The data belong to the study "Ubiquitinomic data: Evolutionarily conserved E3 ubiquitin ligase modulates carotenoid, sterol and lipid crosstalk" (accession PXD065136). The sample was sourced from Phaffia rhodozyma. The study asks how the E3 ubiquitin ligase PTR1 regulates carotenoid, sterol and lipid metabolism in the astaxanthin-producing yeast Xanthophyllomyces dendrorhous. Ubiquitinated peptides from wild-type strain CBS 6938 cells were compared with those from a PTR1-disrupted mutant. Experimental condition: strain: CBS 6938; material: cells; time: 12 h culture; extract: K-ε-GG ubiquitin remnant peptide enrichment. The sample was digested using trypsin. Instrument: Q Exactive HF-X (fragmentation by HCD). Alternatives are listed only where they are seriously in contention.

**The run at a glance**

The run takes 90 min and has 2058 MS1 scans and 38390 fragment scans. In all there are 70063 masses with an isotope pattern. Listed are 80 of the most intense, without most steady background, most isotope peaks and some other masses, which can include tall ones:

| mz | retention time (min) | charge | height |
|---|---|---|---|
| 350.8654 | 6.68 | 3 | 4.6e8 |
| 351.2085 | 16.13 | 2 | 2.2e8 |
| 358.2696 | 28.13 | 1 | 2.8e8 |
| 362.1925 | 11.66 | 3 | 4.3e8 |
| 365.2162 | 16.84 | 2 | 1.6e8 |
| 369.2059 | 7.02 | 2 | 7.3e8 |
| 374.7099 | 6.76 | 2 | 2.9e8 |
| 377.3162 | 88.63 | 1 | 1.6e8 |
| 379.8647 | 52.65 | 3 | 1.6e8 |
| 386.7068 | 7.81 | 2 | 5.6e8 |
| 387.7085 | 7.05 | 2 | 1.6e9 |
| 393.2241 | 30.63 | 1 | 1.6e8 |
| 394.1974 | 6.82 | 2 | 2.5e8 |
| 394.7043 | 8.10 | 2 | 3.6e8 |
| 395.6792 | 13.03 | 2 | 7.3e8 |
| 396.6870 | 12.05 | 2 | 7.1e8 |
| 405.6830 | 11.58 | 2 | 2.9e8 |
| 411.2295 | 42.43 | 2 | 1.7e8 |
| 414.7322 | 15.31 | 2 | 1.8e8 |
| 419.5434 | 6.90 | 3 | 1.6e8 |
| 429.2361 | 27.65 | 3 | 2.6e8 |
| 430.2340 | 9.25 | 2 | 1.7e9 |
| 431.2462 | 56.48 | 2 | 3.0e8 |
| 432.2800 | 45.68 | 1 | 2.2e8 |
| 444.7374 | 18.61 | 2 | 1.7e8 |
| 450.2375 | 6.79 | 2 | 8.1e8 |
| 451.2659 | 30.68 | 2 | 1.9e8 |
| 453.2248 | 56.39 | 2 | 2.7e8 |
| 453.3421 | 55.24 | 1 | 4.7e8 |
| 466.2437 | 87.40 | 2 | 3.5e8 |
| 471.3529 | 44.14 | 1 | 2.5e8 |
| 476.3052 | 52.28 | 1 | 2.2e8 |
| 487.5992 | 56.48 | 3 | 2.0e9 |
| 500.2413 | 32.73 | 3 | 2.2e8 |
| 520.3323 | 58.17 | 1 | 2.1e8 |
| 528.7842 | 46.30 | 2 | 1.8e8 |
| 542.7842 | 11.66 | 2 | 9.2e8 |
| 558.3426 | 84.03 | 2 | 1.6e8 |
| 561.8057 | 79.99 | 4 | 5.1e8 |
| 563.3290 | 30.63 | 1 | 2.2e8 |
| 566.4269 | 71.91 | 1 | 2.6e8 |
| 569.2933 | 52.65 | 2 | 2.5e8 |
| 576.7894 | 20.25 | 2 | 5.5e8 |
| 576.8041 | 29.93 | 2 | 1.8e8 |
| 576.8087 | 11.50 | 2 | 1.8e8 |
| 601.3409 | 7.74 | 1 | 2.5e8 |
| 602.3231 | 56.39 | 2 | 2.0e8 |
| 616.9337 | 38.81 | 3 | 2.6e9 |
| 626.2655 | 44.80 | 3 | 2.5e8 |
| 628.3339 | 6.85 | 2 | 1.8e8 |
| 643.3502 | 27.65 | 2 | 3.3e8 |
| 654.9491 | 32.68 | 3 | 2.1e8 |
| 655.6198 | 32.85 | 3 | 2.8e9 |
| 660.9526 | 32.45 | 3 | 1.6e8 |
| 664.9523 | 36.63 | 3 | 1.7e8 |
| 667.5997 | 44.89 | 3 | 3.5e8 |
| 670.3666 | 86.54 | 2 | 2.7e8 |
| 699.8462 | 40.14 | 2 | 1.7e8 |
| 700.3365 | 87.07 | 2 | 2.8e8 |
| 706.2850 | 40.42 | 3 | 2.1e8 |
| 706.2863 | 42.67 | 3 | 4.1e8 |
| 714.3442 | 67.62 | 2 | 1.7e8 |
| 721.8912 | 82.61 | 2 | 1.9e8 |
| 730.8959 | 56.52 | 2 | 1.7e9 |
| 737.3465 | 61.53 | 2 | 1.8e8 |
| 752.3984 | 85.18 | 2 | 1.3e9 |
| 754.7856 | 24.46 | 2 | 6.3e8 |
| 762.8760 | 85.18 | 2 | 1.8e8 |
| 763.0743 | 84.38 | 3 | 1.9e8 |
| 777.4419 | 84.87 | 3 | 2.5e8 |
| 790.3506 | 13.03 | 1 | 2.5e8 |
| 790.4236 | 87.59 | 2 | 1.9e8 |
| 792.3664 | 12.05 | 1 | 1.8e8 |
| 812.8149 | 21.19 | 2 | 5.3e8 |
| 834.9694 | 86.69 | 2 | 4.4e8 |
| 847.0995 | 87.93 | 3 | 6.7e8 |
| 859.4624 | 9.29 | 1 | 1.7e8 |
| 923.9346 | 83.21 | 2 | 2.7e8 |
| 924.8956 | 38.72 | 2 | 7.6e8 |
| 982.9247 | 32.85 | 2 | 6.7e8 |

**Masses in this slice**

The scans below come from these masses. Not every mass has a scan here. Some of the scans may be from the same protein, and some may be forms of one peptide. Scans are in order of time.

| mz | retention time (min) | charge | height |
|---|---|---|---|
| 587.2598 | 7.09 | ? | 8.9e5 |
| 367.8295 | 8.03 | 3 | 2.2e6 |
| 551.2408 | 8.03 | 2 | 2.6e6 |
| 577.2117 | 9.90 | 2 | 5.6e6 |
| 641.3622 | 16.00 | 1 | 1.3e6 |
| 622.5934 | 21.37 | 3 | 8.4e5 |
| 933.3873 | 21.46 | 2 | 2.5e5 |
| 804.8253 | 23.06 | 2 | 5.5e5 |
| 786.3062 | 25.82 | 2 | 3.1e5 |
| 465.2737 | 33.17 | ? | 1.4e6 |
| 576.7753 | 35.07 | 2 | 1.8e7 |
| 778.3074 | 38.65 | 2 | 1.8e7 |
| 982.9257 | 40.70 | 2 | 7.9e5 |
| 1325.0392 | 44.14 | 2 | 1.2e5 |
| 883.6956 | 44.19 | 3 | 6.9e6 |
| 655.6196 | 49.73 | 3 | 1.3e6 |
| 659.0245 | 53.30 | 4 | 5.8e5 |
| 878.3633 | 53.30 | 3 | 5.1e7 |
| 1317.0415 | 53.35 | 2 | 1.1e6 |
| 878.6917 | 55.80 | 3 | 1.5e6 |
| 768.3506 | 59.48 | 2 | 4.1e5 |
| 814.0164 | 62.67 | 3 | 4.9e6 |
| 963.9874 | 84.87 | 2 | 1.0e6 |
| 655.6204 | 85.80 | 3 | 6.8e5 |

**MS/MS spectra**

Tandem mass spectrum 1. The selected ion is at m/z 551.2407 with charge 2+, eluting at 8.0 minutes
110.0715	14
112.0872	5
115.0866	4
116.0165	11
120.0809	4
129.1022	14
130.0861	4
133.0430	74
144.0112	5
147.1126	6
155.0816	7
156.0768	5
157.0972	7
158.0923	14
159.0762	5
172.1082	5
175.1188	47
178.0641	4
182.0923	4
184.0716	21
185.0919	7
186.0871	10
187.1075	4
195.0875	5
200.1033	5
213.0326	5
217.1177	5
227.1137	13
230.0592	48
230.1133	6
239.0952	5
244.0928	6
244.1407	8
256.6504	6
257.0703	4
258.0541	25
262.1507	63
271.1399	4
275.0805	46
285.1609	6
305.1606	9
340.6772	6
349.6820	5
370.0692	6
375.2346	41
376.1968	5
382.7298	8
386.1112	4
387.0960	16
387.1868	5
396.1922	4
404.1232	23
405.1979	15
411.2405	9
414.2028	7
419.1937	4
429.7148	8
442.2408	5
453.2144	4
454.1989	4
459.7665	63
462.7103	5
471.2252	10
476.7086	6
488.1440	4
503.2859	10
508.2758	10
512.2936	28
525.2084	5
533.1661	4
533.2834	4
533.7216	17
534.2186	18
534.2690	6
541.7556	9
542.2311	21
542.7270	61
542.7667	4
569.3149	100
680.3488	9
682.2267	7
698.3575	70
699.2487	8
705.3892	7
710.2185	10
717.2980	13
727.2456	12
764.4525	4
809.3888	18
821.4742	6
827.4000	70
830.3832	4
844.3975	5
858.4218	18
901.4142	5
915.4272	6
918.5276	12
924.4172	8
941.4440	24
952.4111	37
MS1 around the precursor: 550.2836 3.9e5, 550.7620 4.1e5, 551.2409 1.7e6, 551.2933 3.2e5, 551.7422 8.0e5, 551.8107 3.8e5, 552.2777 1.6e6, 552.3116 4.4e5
Peaks accounted for: imm(H) (110.0715); imm(R-NH3) (112.0872); a1 (133.0430); y1-NH3 (158.0923); y1 (175.1188); int(GH) (195.0875); int(NE) (244.0928); y2-H2O (244.1407); y4++ (256.6504); b2-H2O (257.0703); b2-NH3 (258.0541); y2 (262.1507); b2 (275.0805); y5++ (285.1609); y6-H2O++ (340.6772); y6++ (349.6820); y3 (375.2346); b3-H2O (386.1112); b3-NH3 (387.0960); b3 (404.1232); y7-H2O++ (405.1979); y7++ (414.2028); y8-NH3++ (462.7103); y8++ (471.2252); y4 (512.2936); b4 (533.1661); p-H2O++ (542.2311); p-NH3++ (542.7270); y5 (569.3149); y6-H2O (680.3488); y6 (698.3575); a6 (699.2487); b6-NH3 (710.2185); b6 (727.2456); y7-H2O (809.3888); y7 (827.4000); y8-NH3 (924.4172); y8 (941.4440)
Possible peptides:
1. C(+57.02)NEEGHISR | 0.99

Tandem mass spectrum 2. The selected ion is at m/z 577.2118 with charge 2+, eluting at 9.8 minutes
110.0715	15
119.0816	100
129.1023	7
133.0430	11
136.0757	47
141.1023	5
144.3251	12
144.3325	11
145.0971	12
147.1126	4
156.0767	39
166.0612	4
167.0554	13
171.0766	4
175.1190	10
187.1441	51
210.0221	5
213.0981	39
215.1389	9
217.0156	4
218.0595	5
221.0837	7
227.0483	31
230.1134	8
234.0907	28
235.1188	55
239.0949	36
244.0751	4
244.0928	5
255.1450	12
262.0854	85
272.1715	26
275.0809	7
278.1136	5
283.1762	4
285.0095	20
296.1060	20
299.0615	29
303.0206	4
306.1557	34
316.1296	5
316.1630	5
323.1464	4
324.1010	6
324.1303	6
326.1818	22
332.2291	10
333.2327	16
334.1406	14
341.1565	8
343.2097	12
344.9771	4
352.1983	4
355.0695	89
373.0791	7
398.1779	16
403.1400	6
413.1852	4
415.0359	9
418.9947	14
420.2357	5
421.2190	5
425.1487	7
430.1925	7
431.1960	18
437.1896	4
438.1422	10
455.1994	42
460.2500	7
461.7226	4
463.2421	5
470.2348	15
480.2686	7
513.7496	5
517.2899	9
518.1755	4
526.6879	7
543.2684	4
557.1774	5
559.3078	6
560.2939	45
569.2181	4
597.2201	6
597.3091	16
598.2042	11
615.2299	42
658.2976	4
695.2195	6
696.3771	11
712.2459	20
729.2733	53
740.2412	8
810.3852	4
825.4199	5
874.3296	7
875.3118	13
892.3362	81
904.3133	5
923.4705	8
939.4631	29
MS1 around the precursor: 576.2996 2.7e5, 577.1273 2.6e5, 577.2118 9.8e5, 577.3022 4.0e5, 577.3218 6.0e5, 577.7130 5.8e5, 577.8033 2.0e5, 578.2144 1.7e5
Peaks accounted for: imm(H) (110.0715); imm(C(cam)) (133.0430); imm(Y) (136.0757); y1 (156.0767); y2 (213.0981); a2 (234.0907); b2-H2O (244.0751); b2 (262.0854); int(C(+57.02)GG) (275.0809); y3-H2O (323.1464); y3-NH3 (324.1303); y3 (341.1565); y4 (398.1779); int(C(+57.02)GGQ) (403.1400); b3 (425.1487); int(C(+57.02)YN) (438.1422); y5 (455.1994); y9-NH3++ (518.1755); y9++ (526.6879); y6-NH3 (598.2042); y6 (615.2299); y7-NH3 (712.2459); y7 (729.2733); y8-NH3 (875.3118); y8 (892.3362)
Possible peptides:
1. TC(+57.02)YNC(+57.02)GGQGH | 0.99

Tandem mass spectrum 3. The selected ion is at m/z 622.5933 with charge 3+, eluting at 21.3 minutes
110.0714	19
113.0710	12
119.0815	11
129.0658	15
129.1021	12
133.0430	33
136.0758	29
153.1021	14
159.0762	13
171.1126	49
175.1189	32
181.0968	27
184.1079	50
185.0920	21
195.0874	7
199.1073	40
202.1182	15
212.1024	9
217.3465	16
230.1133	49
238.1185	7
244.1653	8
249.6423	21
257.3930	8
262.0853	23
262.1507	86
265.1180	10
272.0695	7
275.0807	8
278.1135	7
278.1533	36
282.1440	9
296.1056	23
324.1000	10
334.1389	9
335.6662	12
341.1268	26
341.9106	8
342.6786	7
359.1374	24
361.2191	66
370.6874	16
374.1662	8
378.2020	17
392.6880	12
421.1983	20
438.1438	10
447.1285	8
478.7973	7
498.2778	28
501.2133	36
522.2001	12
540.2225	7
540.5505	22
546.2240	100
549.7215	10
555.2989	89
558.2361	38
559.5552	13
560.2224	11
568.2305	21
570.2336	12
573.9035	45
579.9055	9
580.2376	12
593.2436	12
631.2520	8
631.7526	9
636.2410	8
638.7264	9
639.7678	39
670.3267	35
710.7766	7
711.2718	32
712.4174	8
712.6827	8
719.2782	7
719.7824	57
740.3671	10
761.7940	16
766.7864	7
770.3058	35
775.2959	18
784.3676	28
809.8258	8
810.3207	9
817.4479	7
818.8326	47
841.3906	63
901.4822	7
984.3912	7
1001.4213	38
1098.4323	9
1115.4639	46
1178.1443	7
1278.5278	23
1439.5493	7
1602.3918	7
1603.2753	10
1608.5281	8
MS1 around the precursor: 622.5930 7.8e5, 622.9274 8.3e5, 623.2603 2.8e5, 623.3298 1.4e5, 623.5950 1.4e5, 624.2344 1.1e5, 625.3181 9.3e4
Peaks accounted for: imm(H) (110.0714); b2 (129.0658); imm(C(cam)) (133.0430); imm(Y) (136.0758); int(GT) (159.0762); int(TP-CO) (171.1126); y1 (175.1189); int(TP-H2O) (181.0968); int(GH) (195.0874); int(TP) (199.1073); a3 (202.1182); b3-H2O (212.1024); b3 (230.1133); y4++ (249.6423); int(TC(+57.02)) (262.0853); y2 (262.1507); int(NC(+57.02)) (275.0807); int(YN) (278.1135); y5++ (278.1533); int(C(+57.02)Y-CO) (296.1056); int(C(+57.02)Y) (324.1000); y6++ (335.6662); int(PTC(+57.02)-H2O) (341.1268); int(PTC(+57.02)) (359.1374); y3 (361.2191); y7++ (392.6880); y8++ (421.1983); int(C(+57.02)YN) (438.1438); int(C(+57.02)GND) (447.1285); y4 (498.2778); y9++ (501.2133); int(PTC(+57.02)Y) (522.2001); y14+++ (546.2240); y10-NH3++ (549.7215); y5 (555.2989); y10++ (558.2361); b6-H2O (570.2336); y15+++ (579.9055); y15+++ M+1 (580.2376); y11-NH3++ (631.2520); y11-NH3++ M+1 (631.7526); int(PTC(+57.02)YN) (636.2410); y11++ (639.7678); y6 (670.3267); y12-H2O++ (710.7766); y12-NH3++ (711.2718); y12++ (719.7824); y13-NH3++ (761.7940); y13++ (770.3058); y7 (784.3676); y14-H2O++ (809.8258); y14-NH3++ (810.3207); y14++ (818.8326); y8 (841.3906); y9-NH3 (984.3912); y9 (1001.4213); y10-NH3 (1098.4323); y10 (1115.4639); y11 (1278.5278)
Possible peptides:
1. AGTPTC(+57.02)YNC(+57.02)GNDGHVSR | 0.99

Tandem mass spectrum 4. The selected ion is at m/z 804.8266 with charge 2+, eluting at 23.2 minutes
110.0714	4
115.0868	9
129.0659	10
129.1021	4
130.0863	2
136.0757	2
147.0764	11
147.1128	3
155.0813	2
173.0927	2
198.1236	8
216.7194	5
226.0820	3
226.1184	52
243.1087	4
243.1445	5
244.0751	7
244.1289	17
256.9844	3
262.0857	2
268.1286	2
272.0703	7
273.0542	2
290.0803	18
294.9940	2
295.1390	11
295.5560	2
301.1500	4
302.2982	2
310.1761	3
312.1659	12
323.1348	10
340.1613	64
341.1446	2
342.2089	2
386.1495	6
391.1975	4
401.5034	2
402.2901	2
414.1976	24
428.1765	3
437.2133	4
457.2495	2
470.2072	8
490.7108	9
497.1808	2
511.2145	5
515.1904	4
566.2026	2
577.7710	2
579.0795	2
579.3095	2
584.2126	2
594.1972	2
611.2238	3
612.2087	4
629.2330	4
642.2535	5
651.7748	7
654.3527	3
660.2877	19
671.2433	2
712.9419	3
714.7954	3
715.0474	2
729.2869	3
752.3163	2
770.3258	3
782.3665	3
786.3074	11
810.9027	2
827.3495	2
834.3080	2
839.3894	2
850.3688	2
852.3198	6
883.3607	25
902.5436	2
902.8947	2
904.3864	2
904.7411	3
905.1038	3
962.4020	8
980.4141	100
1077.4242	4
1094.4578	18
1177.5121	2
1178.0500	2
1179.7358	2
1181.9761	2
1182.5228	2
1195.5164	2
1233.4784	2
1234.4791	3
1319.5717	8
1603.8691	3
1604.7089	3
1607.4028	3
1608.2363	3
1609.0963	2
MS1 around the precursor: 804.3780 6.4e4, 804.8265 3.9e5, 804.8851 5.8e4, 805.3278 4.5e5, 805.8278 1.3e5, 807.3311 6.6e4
Peaks accounted for: y1-H2O (129.1021); y1-NH3 (130.0863); imm(Y) (136.0757); y1 (147.1128); int(PG) (155.0813); int(PQ-CO) (198.1236); int(PQ) (226.1184); int(QN) (243.1087); a2 (262.0857); b2-H2O (272.0703); b2 (290.0803); y2 (310.1761); int(PQN) (340.1613); int(C(+57.02)PQ) (386.1495); int(PQNP) (437.2133); y3 (470.2072); y9++ (490.7108); b4-H2O (497.1808); int(PPGSGD) (511.2145); b4 (515.1904); b5-H2O (611.2238); b5-NH3 (612.2087); b5 (629.2330); y5 (642.2535); y12-NH3++ (651.7748); y12++ (660.2877); y6 (729.2869); y7 (786.3074); y8 (883.3607); y9-H2O (962.4020); y9 (980.4141); y10-NH3 (1077.4242); y10 (1094.4578); y12 (1319.5717)
Possible peptides:
1. EC(+57.02)PQNPPGSGDC(+57.02)YK | 0.99

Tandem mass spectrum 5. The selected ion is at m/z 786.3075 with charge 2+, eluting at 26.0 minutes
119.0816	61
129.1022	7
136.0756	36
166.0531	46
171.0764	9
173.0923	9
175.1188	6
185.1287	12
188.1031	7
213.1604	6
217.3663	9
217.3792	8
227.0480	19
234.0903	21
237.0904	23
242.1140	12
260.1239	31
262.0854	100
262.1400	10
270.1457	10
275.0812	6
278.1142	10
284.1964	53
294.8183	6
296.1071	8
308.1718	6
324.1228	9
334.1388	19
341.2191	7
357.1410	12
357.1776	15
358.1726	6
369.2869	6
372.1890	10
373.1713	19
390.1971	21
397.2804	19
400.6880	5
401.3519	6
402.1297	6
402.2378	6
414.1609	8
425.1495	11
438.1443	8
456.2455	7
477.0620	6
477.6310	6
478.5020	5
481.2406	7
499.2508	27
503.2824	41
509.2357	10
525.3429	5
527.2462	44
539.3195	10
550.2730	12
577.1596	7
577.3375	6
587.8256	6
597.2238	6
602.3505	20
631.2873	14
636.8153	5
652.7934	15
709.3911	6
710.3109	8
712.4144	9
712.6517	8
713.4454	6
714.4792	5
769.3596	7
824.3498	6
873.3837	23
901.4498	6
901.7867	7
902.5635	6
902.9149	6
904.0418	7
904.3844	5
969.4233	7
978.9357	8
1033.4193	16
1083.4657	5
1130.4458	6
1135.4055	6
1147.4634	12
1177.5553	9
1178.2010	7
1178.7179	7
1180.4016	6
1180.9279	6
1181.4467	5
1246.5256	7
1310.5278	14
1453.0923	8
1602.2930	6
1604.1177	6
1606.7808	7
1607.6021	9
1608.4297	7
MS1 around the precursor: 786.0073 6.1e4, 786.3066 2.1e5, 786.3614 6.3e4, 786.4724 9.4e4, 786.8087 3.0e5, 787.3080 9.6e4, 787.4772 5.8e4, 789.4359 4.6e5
Against scan 2, the neutral mass is about 418.19 Da heavier. Recurring here: that scan's b2 and b3. Moved by the same mass: that scan's y2 to 631.2873 (y6 here), y5 to 873.3837 (y9 here), y6 to 1033.4193 (y10 here), y7 to 1147.4634 (y11 here), y8 to 1310.5278 (y12 here).
Peaks accounted for: imm(Y) (136.0756); y1 (166.0531); y2-CH4SO (173.0923); a2 (234.0903); y2 (237.0904); y3-CH4SO (260.1239); b2 (262.0854); int(C(+57.02)GG) (275.0812); int(GHI) (308.1718); y3 (324.1228); b3 (425.1495); int(C(+57.02)YN) (438.1443); y6 (631.2873); y9 (873.3837); y10-CH4SO (969.4233); y10 (1033.4193); y11-CH4SO (1083.4657); y11-NH3 (1130.4458); b10 (1135.4055); y11 (1147.4634); y12-CH4SO (1246.5256); y12 (1310.5278)
Possible peptides:
1. TC(+57.02)YNC(+57.02)GGQGHISAM(+15.99) | 0.99

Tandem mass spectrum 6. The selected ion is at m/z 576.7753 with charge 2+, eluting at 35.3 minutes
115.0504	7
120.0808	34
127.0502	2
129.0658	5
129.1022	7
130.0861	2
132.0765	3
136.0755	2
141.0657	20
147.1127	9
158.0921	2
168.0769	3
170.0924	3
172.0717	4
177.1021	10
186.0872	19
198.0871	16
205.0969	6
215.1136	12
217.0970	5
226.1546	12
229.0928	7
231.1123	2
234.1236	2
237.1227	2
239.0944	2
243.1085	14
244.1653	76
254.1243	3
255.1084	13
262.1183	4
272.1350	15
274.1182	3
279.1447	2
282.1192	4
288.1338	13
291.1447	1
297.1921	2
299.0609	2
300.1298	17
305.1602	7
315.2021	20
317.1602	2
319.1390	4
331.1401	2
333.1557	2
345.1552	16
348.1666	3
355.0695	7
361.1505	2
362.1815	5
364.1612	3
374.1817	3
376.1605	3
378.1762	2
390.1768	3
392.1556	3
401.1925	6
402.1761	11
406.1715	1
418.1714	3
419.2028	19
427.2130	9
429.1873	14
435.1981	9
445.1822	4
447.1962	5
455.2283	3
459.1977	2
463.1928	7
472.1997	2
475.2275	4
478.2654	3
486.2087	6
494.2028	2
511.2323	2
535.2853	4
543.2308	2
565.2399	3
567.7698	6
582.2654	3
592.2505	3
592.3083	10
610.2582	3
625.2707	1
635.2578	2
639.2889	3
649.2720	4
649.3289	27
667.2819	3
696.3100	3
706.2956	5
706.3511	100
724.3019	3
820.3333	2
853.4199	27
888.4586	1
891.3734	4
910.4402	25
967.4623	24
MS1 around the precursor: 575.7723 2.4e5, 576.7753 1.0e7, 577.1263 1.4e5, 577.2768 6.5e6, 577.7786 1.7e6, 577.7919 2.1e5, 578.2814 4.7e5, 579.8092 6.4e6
Peaks accounted for: b2 (115.0504); imm(F) (120.0808); int(GA) (129.0658); y1-H2O (129.1022); y1-NH3 (130.0861); imm(Y) (136.0755); y1 (147.1127); a3 (158.0921); b3-H2O (168.0769); int(GGG) (172.0717); int(GF-CO) (177.1021); b3 (186.0872); int(GF) (205.0969); a4 (215.1136); y2-H2O (226.1546); int(GGGG) (229.0928); b4 (243.1085); y2 (244.1653); int(GGF) (262.1183); a5 (272.1350); b5-H2O (282.1192); y3-H2O (297.1921); b5 (300.1298); y3 (315.2021); int(GGFG) (319.1390); int(AGGF) (333.1557); a6 (419.2028); y9++ (427.2130); b6-H2O (429.1873); b6 (447.1962); y4 (478.2654); b7-H2O (486.2087); y5 (535.2853); b8-H2O (543.2308); p-H2O++ (567.7698); y6 (592.3083); y7 (649.3289); y8 (706.3511); b11-H2O (820.3333); y9 (853.4199); b12-H2O (891.3734); y10 (910.4402); y11 (967.4623)
Possible peptides:
1. GGAGGFGGGGYAPK | 0.99

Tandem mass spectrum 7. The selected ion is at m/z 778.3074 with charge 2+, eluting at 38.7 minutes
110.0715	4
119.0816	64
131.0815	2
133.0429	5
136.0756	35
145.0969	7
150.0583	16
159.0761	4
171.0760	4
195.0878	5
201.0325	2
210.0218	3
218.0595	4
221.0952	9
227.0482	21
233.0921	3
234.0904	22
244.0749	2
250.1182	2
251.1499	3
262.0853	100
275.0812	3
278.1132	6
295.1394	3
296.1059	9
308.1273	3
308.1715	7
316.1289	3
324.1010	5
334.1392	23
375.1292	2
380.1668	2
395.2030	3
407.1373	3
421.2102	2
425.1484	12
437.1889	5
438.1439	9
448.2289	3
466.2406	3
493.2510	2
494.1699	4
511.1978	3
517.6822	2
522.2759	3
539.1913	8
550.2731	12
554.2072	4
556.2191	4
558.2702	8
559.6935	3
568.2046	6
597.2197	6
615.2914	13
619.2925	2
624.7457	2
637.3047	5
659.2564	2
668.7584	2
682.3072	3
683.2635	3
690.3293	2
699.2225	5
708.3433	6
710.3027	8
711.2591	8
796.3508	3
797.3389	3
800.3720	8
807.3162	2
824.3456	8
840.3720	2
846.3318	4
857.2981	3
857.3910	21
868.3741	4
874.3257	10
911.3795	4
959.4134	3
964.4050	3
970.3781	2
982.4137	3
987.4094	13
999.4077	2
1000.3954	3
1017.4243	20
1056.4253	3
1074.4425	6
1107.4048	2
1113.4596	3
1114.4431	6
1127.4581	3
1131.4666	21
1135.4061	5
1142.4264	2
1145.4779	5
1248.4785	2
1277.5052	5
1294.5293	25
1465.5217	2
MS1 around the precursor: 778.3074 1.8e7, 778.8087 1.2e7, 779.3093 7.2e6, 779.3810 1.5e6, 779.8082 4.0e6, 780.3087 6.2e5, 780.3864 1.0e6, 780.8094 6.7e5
Relative to scan 5, this peptide measures about 16.00 Da lighter. Shared peaks include that scan's b2, b3 and b10. Shifted by that mass: that scan's y1 to 150.0583, y2 to 221.0952, y3 to 308.1273, y6 to 615.2914, y9 to 857.3910.
Peaks accounted for: imm(H) (110.0715); int(SA-CO) (131.0815); imm(C(cam)) (133.0429); imm(Y) (136.0756); y1 (150.0583); int(SA) (159.0761); int(GH) (195.0878); int(C(+57.02)G) (218.0595); y2 (221.0952); a2 (234.0904); b2-H2O (244.0749); int(YN-CO) (250.1182); int(HI) (251.1499); b2 (262.0853); int(NC(+57.02)) (275.0812); int(YN) (278.1132); int(C(+57.02)Y-CO) (296.1059); y3 (308.1273); int(GHI) (308.1715); int(C(+57.02)Y) (324.1010); int(GQGH) (380.1668); int(GHIS) (395.2030); b3-H2O (407.1373); y4 (421.2102); b3 (425.1484); int(C(+57.02)YN) (438.1439); a4 (511.1978); b4 (539.1913); y5 (558.2702); b10-NH3++ (559.6935); b10++ (568.2046); y6 (615.2914); b11++ (624.7457); b12-H2O++ (659.2564); b5 (699.2225); y8 (800.3720); y9-NH3 (840.3720); y9 (857.3910); y10-H2O (999.4077); y10-NH3 (1000.3954); y10 (1017.4243); a10 (1107.4048); y11-H2O (1113.4596); y11-NH3 (1114.4431); y11 (1131.4666); b10 (1135.4061); b11 (1248.4785); y12-NH3 (1277.5052); y12 (1294.5293)
Possible peptides:
1. TC(+57.02)YNC(+57.02)GGQGHISAM | 0.99

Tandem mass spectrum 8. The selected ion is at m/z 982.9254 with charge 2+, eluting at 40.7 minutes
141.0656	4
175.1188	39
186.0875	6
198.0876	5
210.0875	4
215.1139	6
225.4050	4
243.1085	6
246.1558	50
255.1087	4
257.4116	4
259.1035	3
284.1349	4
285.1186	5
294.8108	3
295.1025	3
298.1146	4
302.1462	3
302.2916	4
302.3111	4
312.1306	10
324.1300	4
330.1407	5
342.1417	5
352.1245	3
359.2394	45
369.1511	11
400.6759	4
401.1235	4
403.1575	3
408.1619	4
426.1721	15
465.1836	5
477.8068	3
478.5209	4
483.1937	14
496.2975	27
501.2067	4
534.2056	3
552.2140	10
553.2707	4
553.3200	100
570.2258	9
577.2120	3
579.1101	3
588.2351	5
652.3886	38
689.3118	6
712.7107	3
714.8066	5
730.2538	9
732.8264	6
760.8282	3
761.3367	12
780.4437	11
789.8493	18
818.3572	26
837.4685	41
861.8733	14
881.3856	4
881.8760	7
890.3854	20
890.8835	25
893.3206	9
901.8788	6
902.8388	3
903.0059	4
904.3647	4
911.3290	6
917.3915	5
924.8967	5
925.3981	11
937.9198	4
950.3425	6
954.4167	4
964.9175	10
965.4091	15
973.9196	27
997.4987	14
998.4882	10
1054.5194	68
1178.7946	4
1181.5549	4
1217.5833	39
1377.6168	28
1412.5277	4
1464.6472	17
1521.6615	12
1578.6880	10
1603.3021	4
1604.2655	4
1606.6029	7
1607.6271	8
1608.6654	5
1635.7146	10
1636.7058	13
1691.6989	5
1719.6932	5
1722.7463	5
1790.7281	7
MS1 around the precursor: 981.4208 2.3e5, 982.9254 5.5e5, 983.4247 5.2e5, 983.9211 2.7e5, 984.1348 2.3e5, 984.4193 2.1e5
Peaks accounted for: y1 (175.1188); b3 (186.0875); a4 (215.1139); b4 (243.1085); y2 (246.1558); int(GSGG) (259.1035); a5 (302.1462); b5-H2O (312.1306); b5 (330.1407); y3 (359.2394); b6-H2O (369.1511); b7-H2O (426.1721); b8-H2O (483.1937); y4 (496.2975); b8 (501.2067); y5 (553.3200); b9-H2O (570.2258); b9 (588.2351); y6 (652.3886); y12++ (689.3118); b10-H2O (730.2538); y13++ (732.8264); y14++ (761.3367); y7 (780.4437); y15++ (789.8493); y16++ (818.3572); y8 (837.4685); y17++ (861.8733); y18-H2O++ (881.3856); y18-NH3++ (881.8760); y18++ (890.3854); y18++ M+1 (890.8835); b11-H2O (893.3206); b11 (911.3290); y19-NH3++ (917.3915); b12-H2O (950.3425); y20++ (954.4167); p-H2O++ (973.9196); y9 (997.4987); y10 (1054.5194); y11 (1217.5833); y12 (1377.6168); b16 (1412.5277); y13 (1464.6472); y14 (1521.6615); y15 (1578.6880); b18 (1606.6029); y16 (1635.7146); y16 M+1 (1636.7058); a19 (1691.6989); b19 (1719.6932); y17 (1722.7463); b20 (1790.7281)
Possible peptides:
1. GGAGSGGGSC(+57.02)YGC(+57.02)GQVGHLAR | 0.99

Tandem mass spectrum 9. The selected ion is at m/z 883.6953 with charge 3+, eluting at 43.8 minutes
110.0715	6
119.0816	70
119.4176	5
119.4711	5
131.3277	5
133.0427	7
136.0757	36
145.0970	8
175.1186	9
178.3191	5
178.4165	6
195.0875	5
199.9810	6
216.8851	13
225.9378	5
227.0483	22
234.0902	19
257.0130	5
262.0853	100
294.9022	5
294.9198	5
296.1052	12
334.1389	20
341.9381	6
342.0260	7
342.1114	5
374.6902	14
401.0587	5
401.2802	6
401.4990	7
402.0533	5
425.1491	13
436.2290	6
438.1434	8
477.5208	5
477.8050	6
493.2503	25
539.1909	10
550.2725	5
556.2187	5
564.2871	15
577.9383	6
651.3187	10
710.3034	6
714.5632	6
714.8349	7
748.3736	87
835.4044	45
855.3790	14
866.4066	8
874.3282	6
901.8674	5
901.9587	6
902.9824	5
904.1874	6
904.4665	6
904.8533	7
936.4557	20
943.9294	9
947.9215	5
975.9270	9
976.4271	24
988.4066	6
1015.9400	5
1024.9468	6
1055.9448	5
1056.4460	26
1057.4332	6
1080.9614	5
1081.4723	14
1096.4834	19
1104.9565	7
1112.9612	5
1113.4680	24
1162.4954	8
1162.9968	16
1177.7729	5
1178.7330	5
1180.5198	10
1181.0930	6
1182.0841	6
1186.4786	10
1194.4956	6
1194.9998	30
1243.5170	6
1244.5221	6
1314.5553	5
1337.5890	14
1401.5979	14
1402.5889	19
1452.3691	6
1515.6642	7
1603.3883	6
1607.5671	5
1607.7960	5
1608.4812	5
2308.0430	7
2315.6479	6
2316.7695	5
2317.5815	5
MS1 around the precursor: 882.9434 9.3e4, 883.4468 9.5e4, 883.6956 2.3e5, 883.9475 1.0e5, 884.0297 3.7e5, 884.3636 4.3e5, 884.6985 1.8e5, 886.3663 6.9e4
Compared with scan 5, this peptide measures about 1077.46 Da heavier. Shared peaks include scan 5's b2 and b3. Shifted by that mass: that scan's y1 to 1243.5170 (y12 here), y2 to 1314.5553 (y13 here), y3 to 1401.5979 (y14 here).
Peaks accounted for: imm(H) (110.0715); imm(C(cam)) (133.0427); imm(Y) (136.0757); y1 (175.1186); int(GH) (195.0875); a2 (234.0902); b2 (262.0853); y8++ (374.6902); b3 (425.1491); y4 (436.2290); int(C(+57.02)YN) (438.1434); y5 (493.2503); b4 (539.1909); y6 (564.2871); y7 (651.3187); y8 (748.3736); y9 (835.4044); y10 (936.4557); y20-CH4SO++ (943.9294); y20++ (975.9270); y21++ (1055.9448); y22-CH4SO++ (1080.9614); y11 (1096.4834); y22++ (1112.9612); y23-CH4SO++ (1162.4954); y23-CH4SO++ M+1 (1162.9968); y23++ (1194.4956); y12 (1243.5170); y12 M+1 (1244.5221); y13 (1314.5553); y14-CH4SO (1337.5890); y14 (1401.5979)
Possible peptides:
1. TC(+57.02)YNC(+57.02)GGQGHISAM(+15.99)C(+57.02)TSPSAGGGFR | 0.99

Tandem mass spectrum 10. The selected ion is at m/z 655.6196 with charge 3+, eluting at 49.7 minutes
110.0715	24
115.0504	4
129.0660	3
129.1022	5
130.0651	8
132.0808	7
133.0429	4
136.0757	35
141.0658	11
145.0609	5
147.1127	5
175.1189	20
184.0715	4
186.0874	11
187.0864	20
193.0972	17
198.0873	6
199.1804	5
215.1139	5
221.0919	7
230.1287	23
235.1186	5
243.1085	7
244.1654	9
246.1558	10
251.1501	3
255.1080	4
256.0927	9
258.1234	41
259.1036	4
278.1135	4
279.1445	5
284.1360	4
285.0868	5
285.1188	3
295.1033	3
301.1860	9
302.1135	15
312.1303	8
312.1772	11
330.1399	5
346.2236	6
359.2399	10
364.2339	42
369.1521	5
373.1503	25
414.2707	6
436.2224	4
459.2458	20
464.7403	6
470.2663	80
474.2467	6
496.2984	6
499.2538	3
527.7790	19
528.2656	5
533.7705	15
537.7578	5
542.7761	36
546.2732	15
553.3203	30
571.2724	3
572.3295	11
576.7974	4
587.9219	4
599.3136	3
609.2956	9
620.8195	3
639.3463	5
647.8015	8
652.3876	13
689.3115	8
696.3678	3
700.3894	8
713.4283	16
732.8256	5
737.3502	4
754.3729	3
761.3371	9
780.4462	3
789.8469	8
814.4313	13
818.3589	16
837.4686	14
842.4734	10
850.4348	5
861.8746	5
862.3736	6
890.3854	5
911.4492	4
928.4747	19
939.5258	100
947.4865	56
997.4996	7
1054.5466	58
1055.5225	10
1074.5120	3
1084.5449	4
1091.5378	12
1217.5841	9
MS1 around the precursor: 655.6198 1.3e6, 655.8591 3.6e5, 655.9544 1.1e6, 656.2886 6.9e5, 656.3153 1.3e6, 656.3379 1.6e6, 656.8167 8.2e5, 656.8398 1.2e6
Same neutral mass as scan 8, in a different charge state, but 9 min later. The peaks in common include that scan's y11, y12++, y13++, y14++, y15++, y16++, y17++ and y18++.
Peaks accounted for: imm(H) (110.0715); b2 (115.0504); imm(C(cam)) (133.0429); imm(Y) (136.0757); y1 (175.1189); b3 (186.0874); a4 (215.1139); b4 (243.1085); y2 (246.1558); int(GSGG) (259.1036); b5-H2O (312.1303); b5 (330.1399); y3 (359.2399); b6-H2O (369.1521); y4 (496.2984); y9++ (499.2538); y5 (553.3203); y11++ (609.2956); y6 (652.3876); y12++ (689.3115); y13++ (732.8256); y14++ (761.3371); y7 (780.4462); y15++ (789.8469); y16++ (818.3589); y8 (837.4686); y17++ (861.8746); y17++ M+1 (862.3736); y18++ (890.3854); y9 (997.4996); y11 (1217.5841)
Possible peptides:
1. GGAGSGGGSC(+57.02)YGC(+57.02)GQVGHLAR | 0.99

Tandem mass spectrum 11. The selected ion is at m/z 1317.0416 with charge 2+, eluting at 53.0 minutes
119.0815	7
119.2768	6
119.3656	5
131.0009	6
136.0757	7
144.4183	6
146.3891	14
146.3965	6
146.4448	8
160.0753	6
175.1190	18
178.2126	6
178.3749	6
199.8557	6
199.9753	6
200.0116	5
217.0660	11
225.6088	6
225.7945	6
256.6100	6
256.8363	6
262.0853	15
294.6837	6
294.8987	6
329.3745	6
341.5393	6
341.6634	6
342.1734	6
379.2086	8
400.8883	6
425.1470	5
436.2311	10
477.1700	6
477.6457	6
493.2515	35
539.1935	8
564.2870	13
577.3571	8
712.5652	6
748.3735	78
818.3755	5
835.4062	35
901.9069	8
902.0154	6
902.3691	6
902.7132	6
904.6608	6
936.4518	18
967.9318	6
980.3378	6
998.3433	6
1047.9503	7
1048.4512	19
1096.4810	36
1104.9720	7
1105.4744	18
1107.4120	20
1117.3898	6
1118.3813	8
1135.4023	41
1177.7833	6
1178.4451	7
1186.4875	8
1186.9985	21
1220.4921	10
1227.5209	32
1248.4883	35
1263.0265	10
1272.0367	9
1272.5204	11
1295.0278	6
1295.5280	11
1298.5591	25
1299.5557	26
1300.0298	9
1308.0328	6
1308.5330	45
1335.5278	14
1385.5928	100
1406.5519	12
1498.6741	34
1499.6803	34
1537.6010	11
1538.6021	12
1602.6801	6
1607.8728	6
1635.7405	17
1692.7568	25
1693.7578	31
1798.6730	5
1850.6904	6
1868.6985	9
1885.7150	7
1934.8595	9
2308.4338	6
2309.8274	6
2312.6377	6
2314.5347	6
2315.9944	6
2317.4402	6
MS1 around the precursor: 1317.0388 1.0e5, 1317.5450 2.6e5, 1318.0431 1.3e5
Relative to scan 9, this peptide measures about 16.00 Da lighter. Shared peaks include that scan's y1, y4, y5, y6, y8, y9, y10 and y11. Moved by the same mass, divided by the ion's charge: that scan's y12 to 1227.5209, y13 to 1298.5591, y14 to 1385.5928, y20++ to 967.9318, y21++ to 1047.9503.
Peaks accounted for: imm(Y) (136.0757); y1 (175.1190); b2 (262.0853); y3 (379.2086); b3 (425.1470); y4 (436.2311); y5 (493.2515); b4 (539.1935); y6 (564.2870); y8 (748.3735); y16++ (818.3755); y9 (835.4062); y18-H2O++ (901.9069); y10 (936.4518); y20++ (967.9318); b9-H2O (980.3378); b9 (998.3433); y21++ (1047.9503); y11 (1096.4810); y22++ (1104.9720); a10 (1107.4120); b10-H2O (1117.3898); b10-NH3 (1118.3813); b10 (1135.4023); a11 (1220.4921); y12 (1227.5209); b11 (1248.4883); y13 (1298.5591); y13 M+1 (1299.5557); p-H2O++ (1308.0328); p-NH3++ (1308.5330); b12 (1335.5278); y14 (1385.5928); b13 (1406.5519); y15 (1498.6741); y15 M+1 (1499.6803); b14 (1537.6010); b14 M+1 (1538.6021); y16 (1635.7405); y17 (1692.7568); y17 M+1 (1693.7578); b16 (1798.6730); b17-NH3 (1868.6985); b17 (1885.7150); y20 (1934.8595)
Possible peptides:
1. TC(+57.02)YNC(+57.02)GGQGHISAMC(+57.02)TSPSAGGGFR | 0.99

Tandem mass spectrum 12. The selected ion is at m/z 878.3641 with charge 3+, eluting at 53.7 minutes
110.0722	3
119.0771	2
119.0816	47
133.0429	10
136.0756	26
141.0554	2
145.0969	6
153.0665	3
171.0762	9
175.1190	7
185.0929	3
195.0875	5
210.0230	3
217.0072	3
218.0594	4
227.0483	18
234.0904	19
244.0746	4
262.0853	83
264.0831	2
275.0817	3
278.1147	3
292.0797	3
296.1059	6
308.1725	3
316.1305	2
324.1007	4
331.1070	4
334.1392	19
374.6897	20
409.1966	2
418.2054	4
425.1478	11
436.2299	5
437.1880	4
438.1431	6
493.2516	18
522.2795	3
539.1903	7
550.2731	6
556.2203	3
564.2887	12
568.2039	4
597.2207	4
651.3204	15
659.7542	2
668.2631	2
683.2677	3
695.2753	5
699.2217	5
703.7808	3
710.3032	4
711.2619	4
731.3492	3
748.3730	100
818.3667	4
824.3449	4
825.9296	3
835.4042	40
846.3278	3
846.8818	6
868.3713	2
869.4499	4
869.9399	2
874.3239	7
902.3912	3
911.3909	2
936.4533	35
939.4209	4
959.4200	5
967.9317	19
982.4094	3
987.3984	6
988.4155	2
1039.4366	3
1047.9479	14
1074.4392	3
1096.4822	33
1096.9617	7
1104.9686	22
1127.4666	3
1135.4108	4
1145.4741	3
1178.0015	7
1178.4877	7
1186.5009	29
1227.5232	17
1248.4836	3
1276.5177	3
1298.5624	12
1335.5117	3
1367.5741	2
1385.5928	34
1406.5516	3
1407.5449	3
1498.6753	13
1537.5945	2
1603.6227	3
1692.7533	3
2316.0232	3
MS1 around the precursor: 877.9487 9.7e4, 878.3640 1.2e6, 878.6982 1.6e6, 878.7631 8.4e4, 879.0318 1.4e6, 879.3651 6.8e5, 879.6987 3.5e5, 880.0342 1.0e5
Same neutral mass as scan 11, in a different charge state. Recurring here: that scan's y13, y14, y15, y16++, y17, y20++, y21++ and y22++.
Peaks accounted for: imm(H) (110.0722); imm(C(cam)) (133.0429); imm(Y) (136.0756); y1 (175.1190); int(SP) (185.0929); int(GH) (195.0875); int(C(+57.02)G) (218.0594); a2 (234.0904); b2-H2O (244.0746); b2 (262.0853); int(MC(+57.02)-CO) (264.0831); int(NC(+57.02)) (275.0817); int(YN) (278.1147); int(MC(+57.02)) (292.0797); int(C(+57.02)Y-CO) (296.1059); int(GHI) (308.1725); int(C(+57.02)Y) (324.1007); y8++ (374.6897); y9-H2O++ (409.1966); y9++ (418.2054); b3 (425.1478); y4 (436.2299); int(C(+57.02)YN) (438.1431); y5 (493.2516); b4 (539.1903); y6 (564.2887); b10++ (568.2039); y7 (651.3204); b12-NH3++ (659.7542); b12++ (668.2631); b5 (699.2217); b13++ (703.7808); y8-NH3 (731.3492); y8 (748.3730); y16++ (818.3667); y9 (835.4042); y17++ (846.8818); y18-NH3++ (902.3912); y10 (936.4533); y19++ (939.4209); y20-NH3++ (959.4200); y20++ (967.9317); y21-NH3++ (1039.4366); y21++ (1047.9479); y11 (1096.4822); y22++ (1104.9686); b10 (1135.4108); y23++ (1186.5009); y12 (1227.5232); b11 (1248.4836); y13 (1298.5624); b12 (1335.5117); y14-H2O (1367.5741); y14 (1385.5928); b13 (1406.5516); b13 M+1 (1407.5449); y15 (1498.6753); b14 (1537.5945); y17 (1692.7533)
Possible peptides:
1. TC(+57.02)YNC(+57.02)GGQGHISAMC(+57.02)TSPSAGGGFR | 0.99

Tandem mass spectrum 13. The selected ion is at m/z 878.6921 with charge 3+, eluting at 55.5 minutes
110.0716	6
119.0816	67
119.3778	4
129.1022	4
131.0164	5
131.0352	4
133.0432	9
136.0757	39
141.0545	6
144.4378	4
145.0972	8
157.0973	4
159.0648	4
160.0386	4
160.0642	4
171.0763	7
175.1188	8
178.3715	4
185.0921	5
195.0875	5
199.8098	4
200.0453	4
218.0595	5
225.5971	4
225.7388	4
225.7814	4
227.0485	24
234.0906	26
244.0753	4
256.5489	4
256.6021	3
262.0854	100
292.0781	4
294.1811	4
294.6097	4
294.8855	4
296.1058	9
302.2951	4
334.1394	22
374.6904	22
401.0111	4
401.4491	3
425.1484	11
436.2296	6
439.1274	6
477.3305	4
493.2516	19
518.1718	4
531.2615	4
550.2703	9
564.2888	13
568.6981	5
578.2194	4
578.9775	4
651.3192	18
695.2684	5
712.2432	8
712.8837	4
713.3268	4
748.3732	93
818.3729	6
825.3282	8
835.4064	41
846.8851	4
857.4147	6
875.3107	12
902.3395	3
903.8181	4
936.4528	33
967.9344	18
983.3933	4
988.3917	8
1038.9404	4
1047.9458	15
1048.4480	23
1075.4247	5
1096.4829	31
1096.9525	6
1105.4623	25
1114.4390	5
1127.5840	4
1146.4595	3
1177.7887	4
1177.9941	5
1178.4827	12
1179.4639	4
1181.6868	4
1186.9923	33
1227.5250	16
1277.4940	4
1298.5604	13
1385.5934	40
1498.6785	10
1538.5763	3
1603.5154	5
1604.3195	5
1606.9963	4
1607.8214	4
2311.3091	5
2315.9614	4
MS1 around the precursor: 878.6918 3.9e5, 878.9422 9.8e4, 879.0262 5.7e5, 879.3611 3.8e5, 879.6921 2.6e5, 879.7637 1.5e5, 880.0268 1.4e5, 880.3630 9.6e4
Against scan 12, the neutral mass is about 0.98 Da heavier. Shared peaks include that scan's y12, y13, y14, y15, y16++, y17++, y20++ and y21++. Moved by the same mass, divided by the ion's charge: scan 12's b10++ to 568.6981, b14 to 1538.5763, y22++ to 1105.4623, y23++ to 1186.9923.
Peaks accounted for: imm(H) (110.0716); imm(C(cam)) (133.0432); imm(Y) (136.0757); int(SP-CO) (157.0973); y1 (175.1188); int(SP) (185.0921); int(GH) (195.0875); int(C(+57.02)G) (218.0595); a2 (234.0906); b2-H2O (244.0753); b2 (262.0854); int(MC(+57.02)) (292.0781); y8++ (374.6904); b3 (425.1484); y4 (436.2296); int(C(+57.02)YN(+0.98)) (439.1274); y5 (493.2516); y6 (564.2888); b10++ (568.6981); y7 (651.3192); b13-H2O++ (695.2684); y8 (748.3732); y16++ (818.3729); y9 (835.4064); y17++ (846.8851); y10 (936.4528); y20++ (967.9344); y21-H2O++ (1038.9404); y21++ (1047.9458); y21++ M+1 (1048.4480); y11 (1096.4829); y22-NH3++ (1096.9525); y22++ (1105.4623); y23-H2O++ (1177.9941); y23-NH3++ (1178.4827); y23++ (1186.9923); y12 (1227.5250); y13 (1298.5604); y14 (1385.5934); y15 (1498.6785); b14 (1538.5763)
Possible peptides:
1. TC(+57.02)YN(+0.98)C(+57.02)GGQGHISAMC(+57.02)TSPSAGGGFR | 0.99

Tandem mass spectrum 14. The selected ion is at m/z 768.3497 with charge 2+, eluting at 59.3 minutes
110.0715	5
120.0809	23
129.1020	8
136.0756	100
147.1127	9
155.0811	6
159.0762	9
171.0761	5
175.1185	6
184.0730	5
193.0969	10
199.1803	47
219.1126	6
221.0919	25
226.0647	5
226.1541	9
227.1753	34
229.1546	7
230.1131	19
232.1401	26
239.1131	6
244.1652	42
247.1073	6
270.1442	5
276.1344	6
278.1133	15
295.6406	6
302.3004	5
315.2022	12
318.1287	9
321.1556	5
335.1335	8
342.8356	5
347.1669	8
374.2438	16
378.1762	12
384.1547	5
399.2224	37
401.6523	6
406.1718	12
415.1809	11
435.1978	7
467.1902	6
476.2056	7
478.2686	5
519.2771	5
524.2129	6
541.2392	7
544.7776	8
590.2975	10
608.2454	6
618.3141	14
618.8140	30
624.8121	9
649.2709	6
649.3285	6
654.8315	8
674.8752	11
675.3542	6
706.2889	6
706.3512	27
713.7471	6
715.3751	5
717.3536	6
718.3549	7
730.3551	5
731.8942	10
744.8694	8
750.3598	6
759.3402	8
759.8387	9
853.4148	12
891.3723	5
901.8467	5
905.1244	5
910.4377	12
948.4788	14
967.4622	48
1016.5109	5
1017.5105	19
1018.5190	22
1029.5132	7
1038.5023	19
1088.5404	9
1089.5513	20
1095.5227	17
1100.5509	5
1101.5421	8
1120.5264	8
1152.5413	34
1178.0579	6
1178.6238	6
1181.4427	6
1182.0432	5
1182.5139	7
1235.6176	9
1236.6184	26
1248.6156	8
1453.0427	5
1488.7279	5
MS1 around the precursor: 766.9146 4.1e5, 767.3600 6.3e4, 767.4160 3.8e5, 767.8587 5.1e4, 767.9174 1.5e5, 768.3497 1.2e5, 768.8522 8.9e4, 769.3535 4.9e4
Against scan 6, the neutral mass is about 383.15 Da heavier. The peaks in common include that scan's y2, y3, y4, y7, y8, y9, y10 and y11.
Peaks accounted for: imm(F) (120.0809); y1-H2O (129.1020); imm(Y) (136.0756); y1 (147.1127); a2 (193.0969); b2 (221.0919); y2-H2O (226.1541); y2 (244.1652); int(GYG) (278.1133); y3 (315.2022); int(GYGG) (335.1335); b3 (384.1547); y4 (478.2686); b7-H2O (608.2454); y7 (649.3285); y8 (706.3512); p-H2O++ (759.3402); p-NH3++ (759.8387); y9 (853.4148); y10 (910.4377); y11 (967.4622); y12 (1038.5023); y13 (1095.5227); y14 (1152.5413)
Possible peptides:
1. YGYGGAGGFGGGGYAPK | 0.99

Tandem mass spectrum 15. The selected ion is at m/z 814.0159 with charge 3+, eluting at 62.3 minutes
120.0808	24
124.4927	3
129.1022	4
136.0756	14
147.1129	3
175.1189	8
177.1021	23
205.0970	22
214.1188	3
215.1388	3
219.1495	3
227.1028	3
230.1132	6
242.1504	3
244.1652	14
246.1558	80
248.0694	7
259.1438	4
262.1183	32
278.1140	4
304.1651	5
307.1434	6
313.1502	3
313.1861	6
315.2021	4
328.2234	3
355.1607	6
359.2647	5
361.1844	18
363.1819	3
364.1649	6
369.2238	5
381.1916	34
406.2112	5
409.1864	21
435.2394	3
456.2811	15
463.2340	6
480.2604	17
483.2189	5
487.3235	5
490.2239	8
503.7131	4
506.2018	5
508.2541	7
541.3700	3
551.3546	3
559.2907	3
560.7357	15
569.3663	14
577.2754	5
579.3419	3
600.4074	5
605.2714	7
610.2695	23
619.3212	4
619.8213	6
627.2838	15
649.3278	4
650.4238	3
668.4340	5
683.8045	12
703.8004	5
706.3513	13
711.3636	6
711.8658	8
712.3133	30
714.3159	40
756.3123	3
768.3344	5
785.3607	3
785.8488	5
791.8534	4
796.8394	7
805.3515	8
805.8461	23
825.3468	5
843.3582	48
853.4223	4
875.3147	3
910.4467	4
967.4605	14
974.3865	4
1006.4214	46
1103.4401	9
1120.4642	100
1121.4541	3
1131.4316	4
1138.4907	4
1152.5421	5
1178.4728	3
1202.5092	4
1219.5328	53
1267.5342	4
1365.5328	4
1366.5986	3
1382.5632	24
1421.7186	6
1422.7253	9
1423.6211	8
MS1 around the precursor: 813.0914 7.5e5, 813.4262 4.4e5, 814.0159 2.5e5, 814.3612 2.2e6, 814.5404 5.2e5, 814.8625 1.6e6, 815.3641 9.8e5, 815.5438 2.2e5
Peaks accounted for: imm(F) (120.0808); y1-H2O (129.1022); imm(Y) (136.0756); y1 (147.1129); y2 (244.1652); b2 (248.0694); y3 (315.2021); y7 (649.3278); y8 (706.3513); y9 (853.4223); y10 (910.4467); y11 (967.4605); y14 (1152.5421)
Possible peptides:
1. SC(+57.02)PEQQSSYGYGGAGGFGGGGYAPK via the M+1 peak | 0.90

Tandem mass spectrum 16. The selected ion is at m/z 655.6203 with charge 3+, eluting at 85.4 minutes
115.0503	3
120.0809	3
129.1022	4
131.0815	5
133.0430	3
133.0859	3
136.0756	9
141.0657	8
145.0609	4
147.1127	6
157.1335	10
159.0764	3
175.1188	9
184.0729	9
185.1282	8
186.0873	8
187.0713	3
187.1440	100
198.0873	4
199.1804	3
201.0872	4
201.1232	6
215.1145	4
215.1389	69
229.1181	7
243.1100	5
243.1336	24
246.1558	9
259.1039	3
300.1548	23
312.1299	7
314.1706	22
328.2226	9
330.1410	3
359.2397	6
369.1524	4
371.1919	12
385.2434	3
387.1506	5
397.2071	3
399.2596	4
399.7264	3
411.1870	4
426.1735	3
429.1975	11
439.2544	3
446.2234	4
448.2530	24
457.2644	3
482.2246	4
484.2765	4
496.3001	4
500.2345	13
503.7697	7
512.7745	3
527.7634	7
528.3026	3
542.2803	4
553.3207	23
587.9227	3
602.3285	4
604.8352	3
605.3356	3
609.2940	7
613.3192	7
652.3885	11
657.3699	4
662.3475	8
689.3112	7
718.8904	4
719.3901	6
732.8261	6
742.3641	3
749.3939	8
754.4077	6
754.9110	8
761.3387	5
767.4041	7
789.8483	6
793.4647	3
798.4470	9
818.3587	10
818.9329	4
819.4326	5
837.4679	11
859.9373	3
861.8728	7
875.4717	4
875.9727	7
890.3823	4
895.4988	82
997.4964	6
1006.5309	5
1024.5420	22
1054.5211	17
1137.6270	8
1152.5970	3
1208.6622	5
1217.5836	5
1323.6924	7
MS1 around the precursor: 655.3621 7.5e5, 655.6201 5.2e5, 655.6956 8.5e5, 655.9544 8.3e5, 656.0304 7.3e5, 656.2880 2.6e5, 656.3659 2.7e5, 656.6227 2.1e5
The same precursor as scan 10, but 36 min later. The peaks in common include scan 10's y11++, y12++, y13++, y14++, y15++, y16++, y17++ and y18++.
Peaks accounted for: b2 (115.0503); imm(C(cam)) (133.0430); imm(Y) (136.0756); y1 (175.1188); b3 (186.0873); a4 (215.1145); b4 (243.1100); y2 (246.1558); int(GSGG) (259.1039); b5-H2O (312.1299); b5 (330.1410); y3 (359.2397); b6-H2O (369.1524); b7-H2O (426.1735); y4 (496.3001); y10++ (527.7634); y5 (553.3207); y11++ (609.2940); y6 (652.3885); y12++ (689.3112); y13++ (732.8261); y14++ (761.3387); y15++ (789.8483); y16++ (818.3587); y8 (837.4679); y17++ (861.8728); y18++ (890.3823); y9 (997.4964); y10 (1054.5211); y11 (1217.5836)
Possible peptides:
1. GGAGSGGGSC(+57.02)YGC(+57.02)GQVGHLAR | 0.99

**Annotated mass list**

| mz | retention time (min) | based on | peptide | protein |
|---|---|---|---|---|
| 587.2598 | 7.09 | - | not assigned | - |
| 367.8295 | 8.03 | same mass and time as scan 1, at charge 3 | C(+57.02)NEEGHISR | Zinc knuckle domain protein (A0A0F7SHP6) |
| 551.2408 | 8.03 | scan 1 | C(+57.02)NEEGHISR | Zinc knuckle domain protein (A0A0F7SHP6) |
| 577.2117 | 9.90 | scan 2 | TC(+57.02)YNC(+57.02)GGQGH | Zinc knuckle domain protein (A0A0F7SHP6) |
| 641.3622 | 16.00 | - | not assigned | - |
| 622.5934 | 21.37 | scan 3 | AGTPTC(+57.02)YNC(+57.02)GNDGHVSR | Zinc knuckle domain protein (A0A0F7SHP6) |
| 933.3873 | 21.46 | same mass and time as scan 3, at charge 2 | AGTPTC(+57.02)YNC(+57.02)GNDGHVSR | Zinc knuckle domain protein (A0A0F7SHP6) |
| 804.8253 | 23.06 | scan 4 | EC(+57.02)PQNPPGSGDC(+57.02)YK | Zinc knuckle domain protein (A0A0F7SHP6) |
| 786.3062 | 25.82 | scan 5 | TC(+57.02)YNC(+57.02)GGQGHISAM(+15.99) | Zinc knuckle domain protein (A0A0F7SHP6) |
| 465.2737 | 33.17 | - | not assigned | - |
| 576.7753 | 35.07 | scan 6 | GGAGGFGGGGYAPK | Zinc knuckle domain protein (A0A0F7SHP6) |
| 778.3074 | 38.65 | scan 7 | TC(+57.02)YNC(+57.02)GGQGHISAM | Zinc knuckle domain protein (A0A0F7SHP6) |
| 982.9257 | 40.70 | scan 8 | GGAGSGGGSC(+57.02)YGC(+57.02)GQVGHLAR | Zinc knuckle domain protein (A0A0F7SHP6) |
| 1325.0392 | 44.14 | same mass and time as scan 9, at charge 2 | TC(+57.02)YNC(+57.02)GGQGHISAM(+15.99)C(+57.02)TSPSAGGGFR | Zinc knuckle domain protein (A0A0F7SHP6) |
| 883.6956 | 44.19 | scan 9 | TC(+57.02)YNC(+57.02)GGQGHISAM(+15.99)C(+57.02)TSPSAGGGFR | Zinc knuckle domain protein (A0A0F7SHP6) |
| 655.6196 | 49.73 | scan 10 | GGAGSGGGSC(+57.02)YGC(+57.02)GQVGHLAR | Zinc knuckle domain protein (A0A0F7SHP6) |
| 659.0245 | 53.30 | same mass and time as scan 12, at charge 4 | TC(+57.02)YNC(+57.02)GGQGHISAMC(+57.02)TSPSAGGGFR | Zinc knuckle domain protein (A0A0F7SHP6) |
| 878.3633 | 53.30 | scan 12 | TC(+57.02)YNC(+57.02)GGQGHISAMC(+57.02)TSPSAGGGFR | Zinc knuckle domain protein (A0A0F7SHP6) |
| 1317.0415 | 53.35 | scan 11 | TC(+57.02)YNC(+57.02)GGQGHISAMC(+57.02)TSPSAGGGFR | Zinc knuckle domain protein (A0A0F7SHP6) |
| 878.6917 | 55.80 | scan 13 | TC(+57.02)YN(+0.98)C(+57.02)GGQGHISAMC(+57.02)TSPSAGGGFR | Zinc knuckle domain protein (A0A0F7SHP6) |
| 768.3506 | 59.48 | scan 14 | YGYGGAGGFGGGGYAPK | Zinc knuckle domain protein (A0A0F7SHP6) |
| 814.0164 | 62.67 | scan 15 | SC(+57.02)PEQQSSYGYGGAGGFGGGGYAPK via the M+1 peak | Zinc knuckle domain protein (A0A0F7SHP6) |
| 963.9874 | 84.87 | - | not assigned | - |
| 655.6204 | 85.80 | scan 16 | GGAGSGGGSC(+57.02)YGC(+57.02)GQVGHLAR | Zinc knuckle domain protein (A0A0F7SHP6) |

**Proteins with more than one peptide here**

- Scans 1, 2, 3, 4, 5, 6, 7, 8, 9, 10, 11, 12, 13, 14, 15 and 16: 10 peptides of Zinc knuckle domain protein (A0A0F7SHP6, Phaffia rhodozyma). These scans cover residues 20-36, 50-72 and 82-152 of its 187 residues.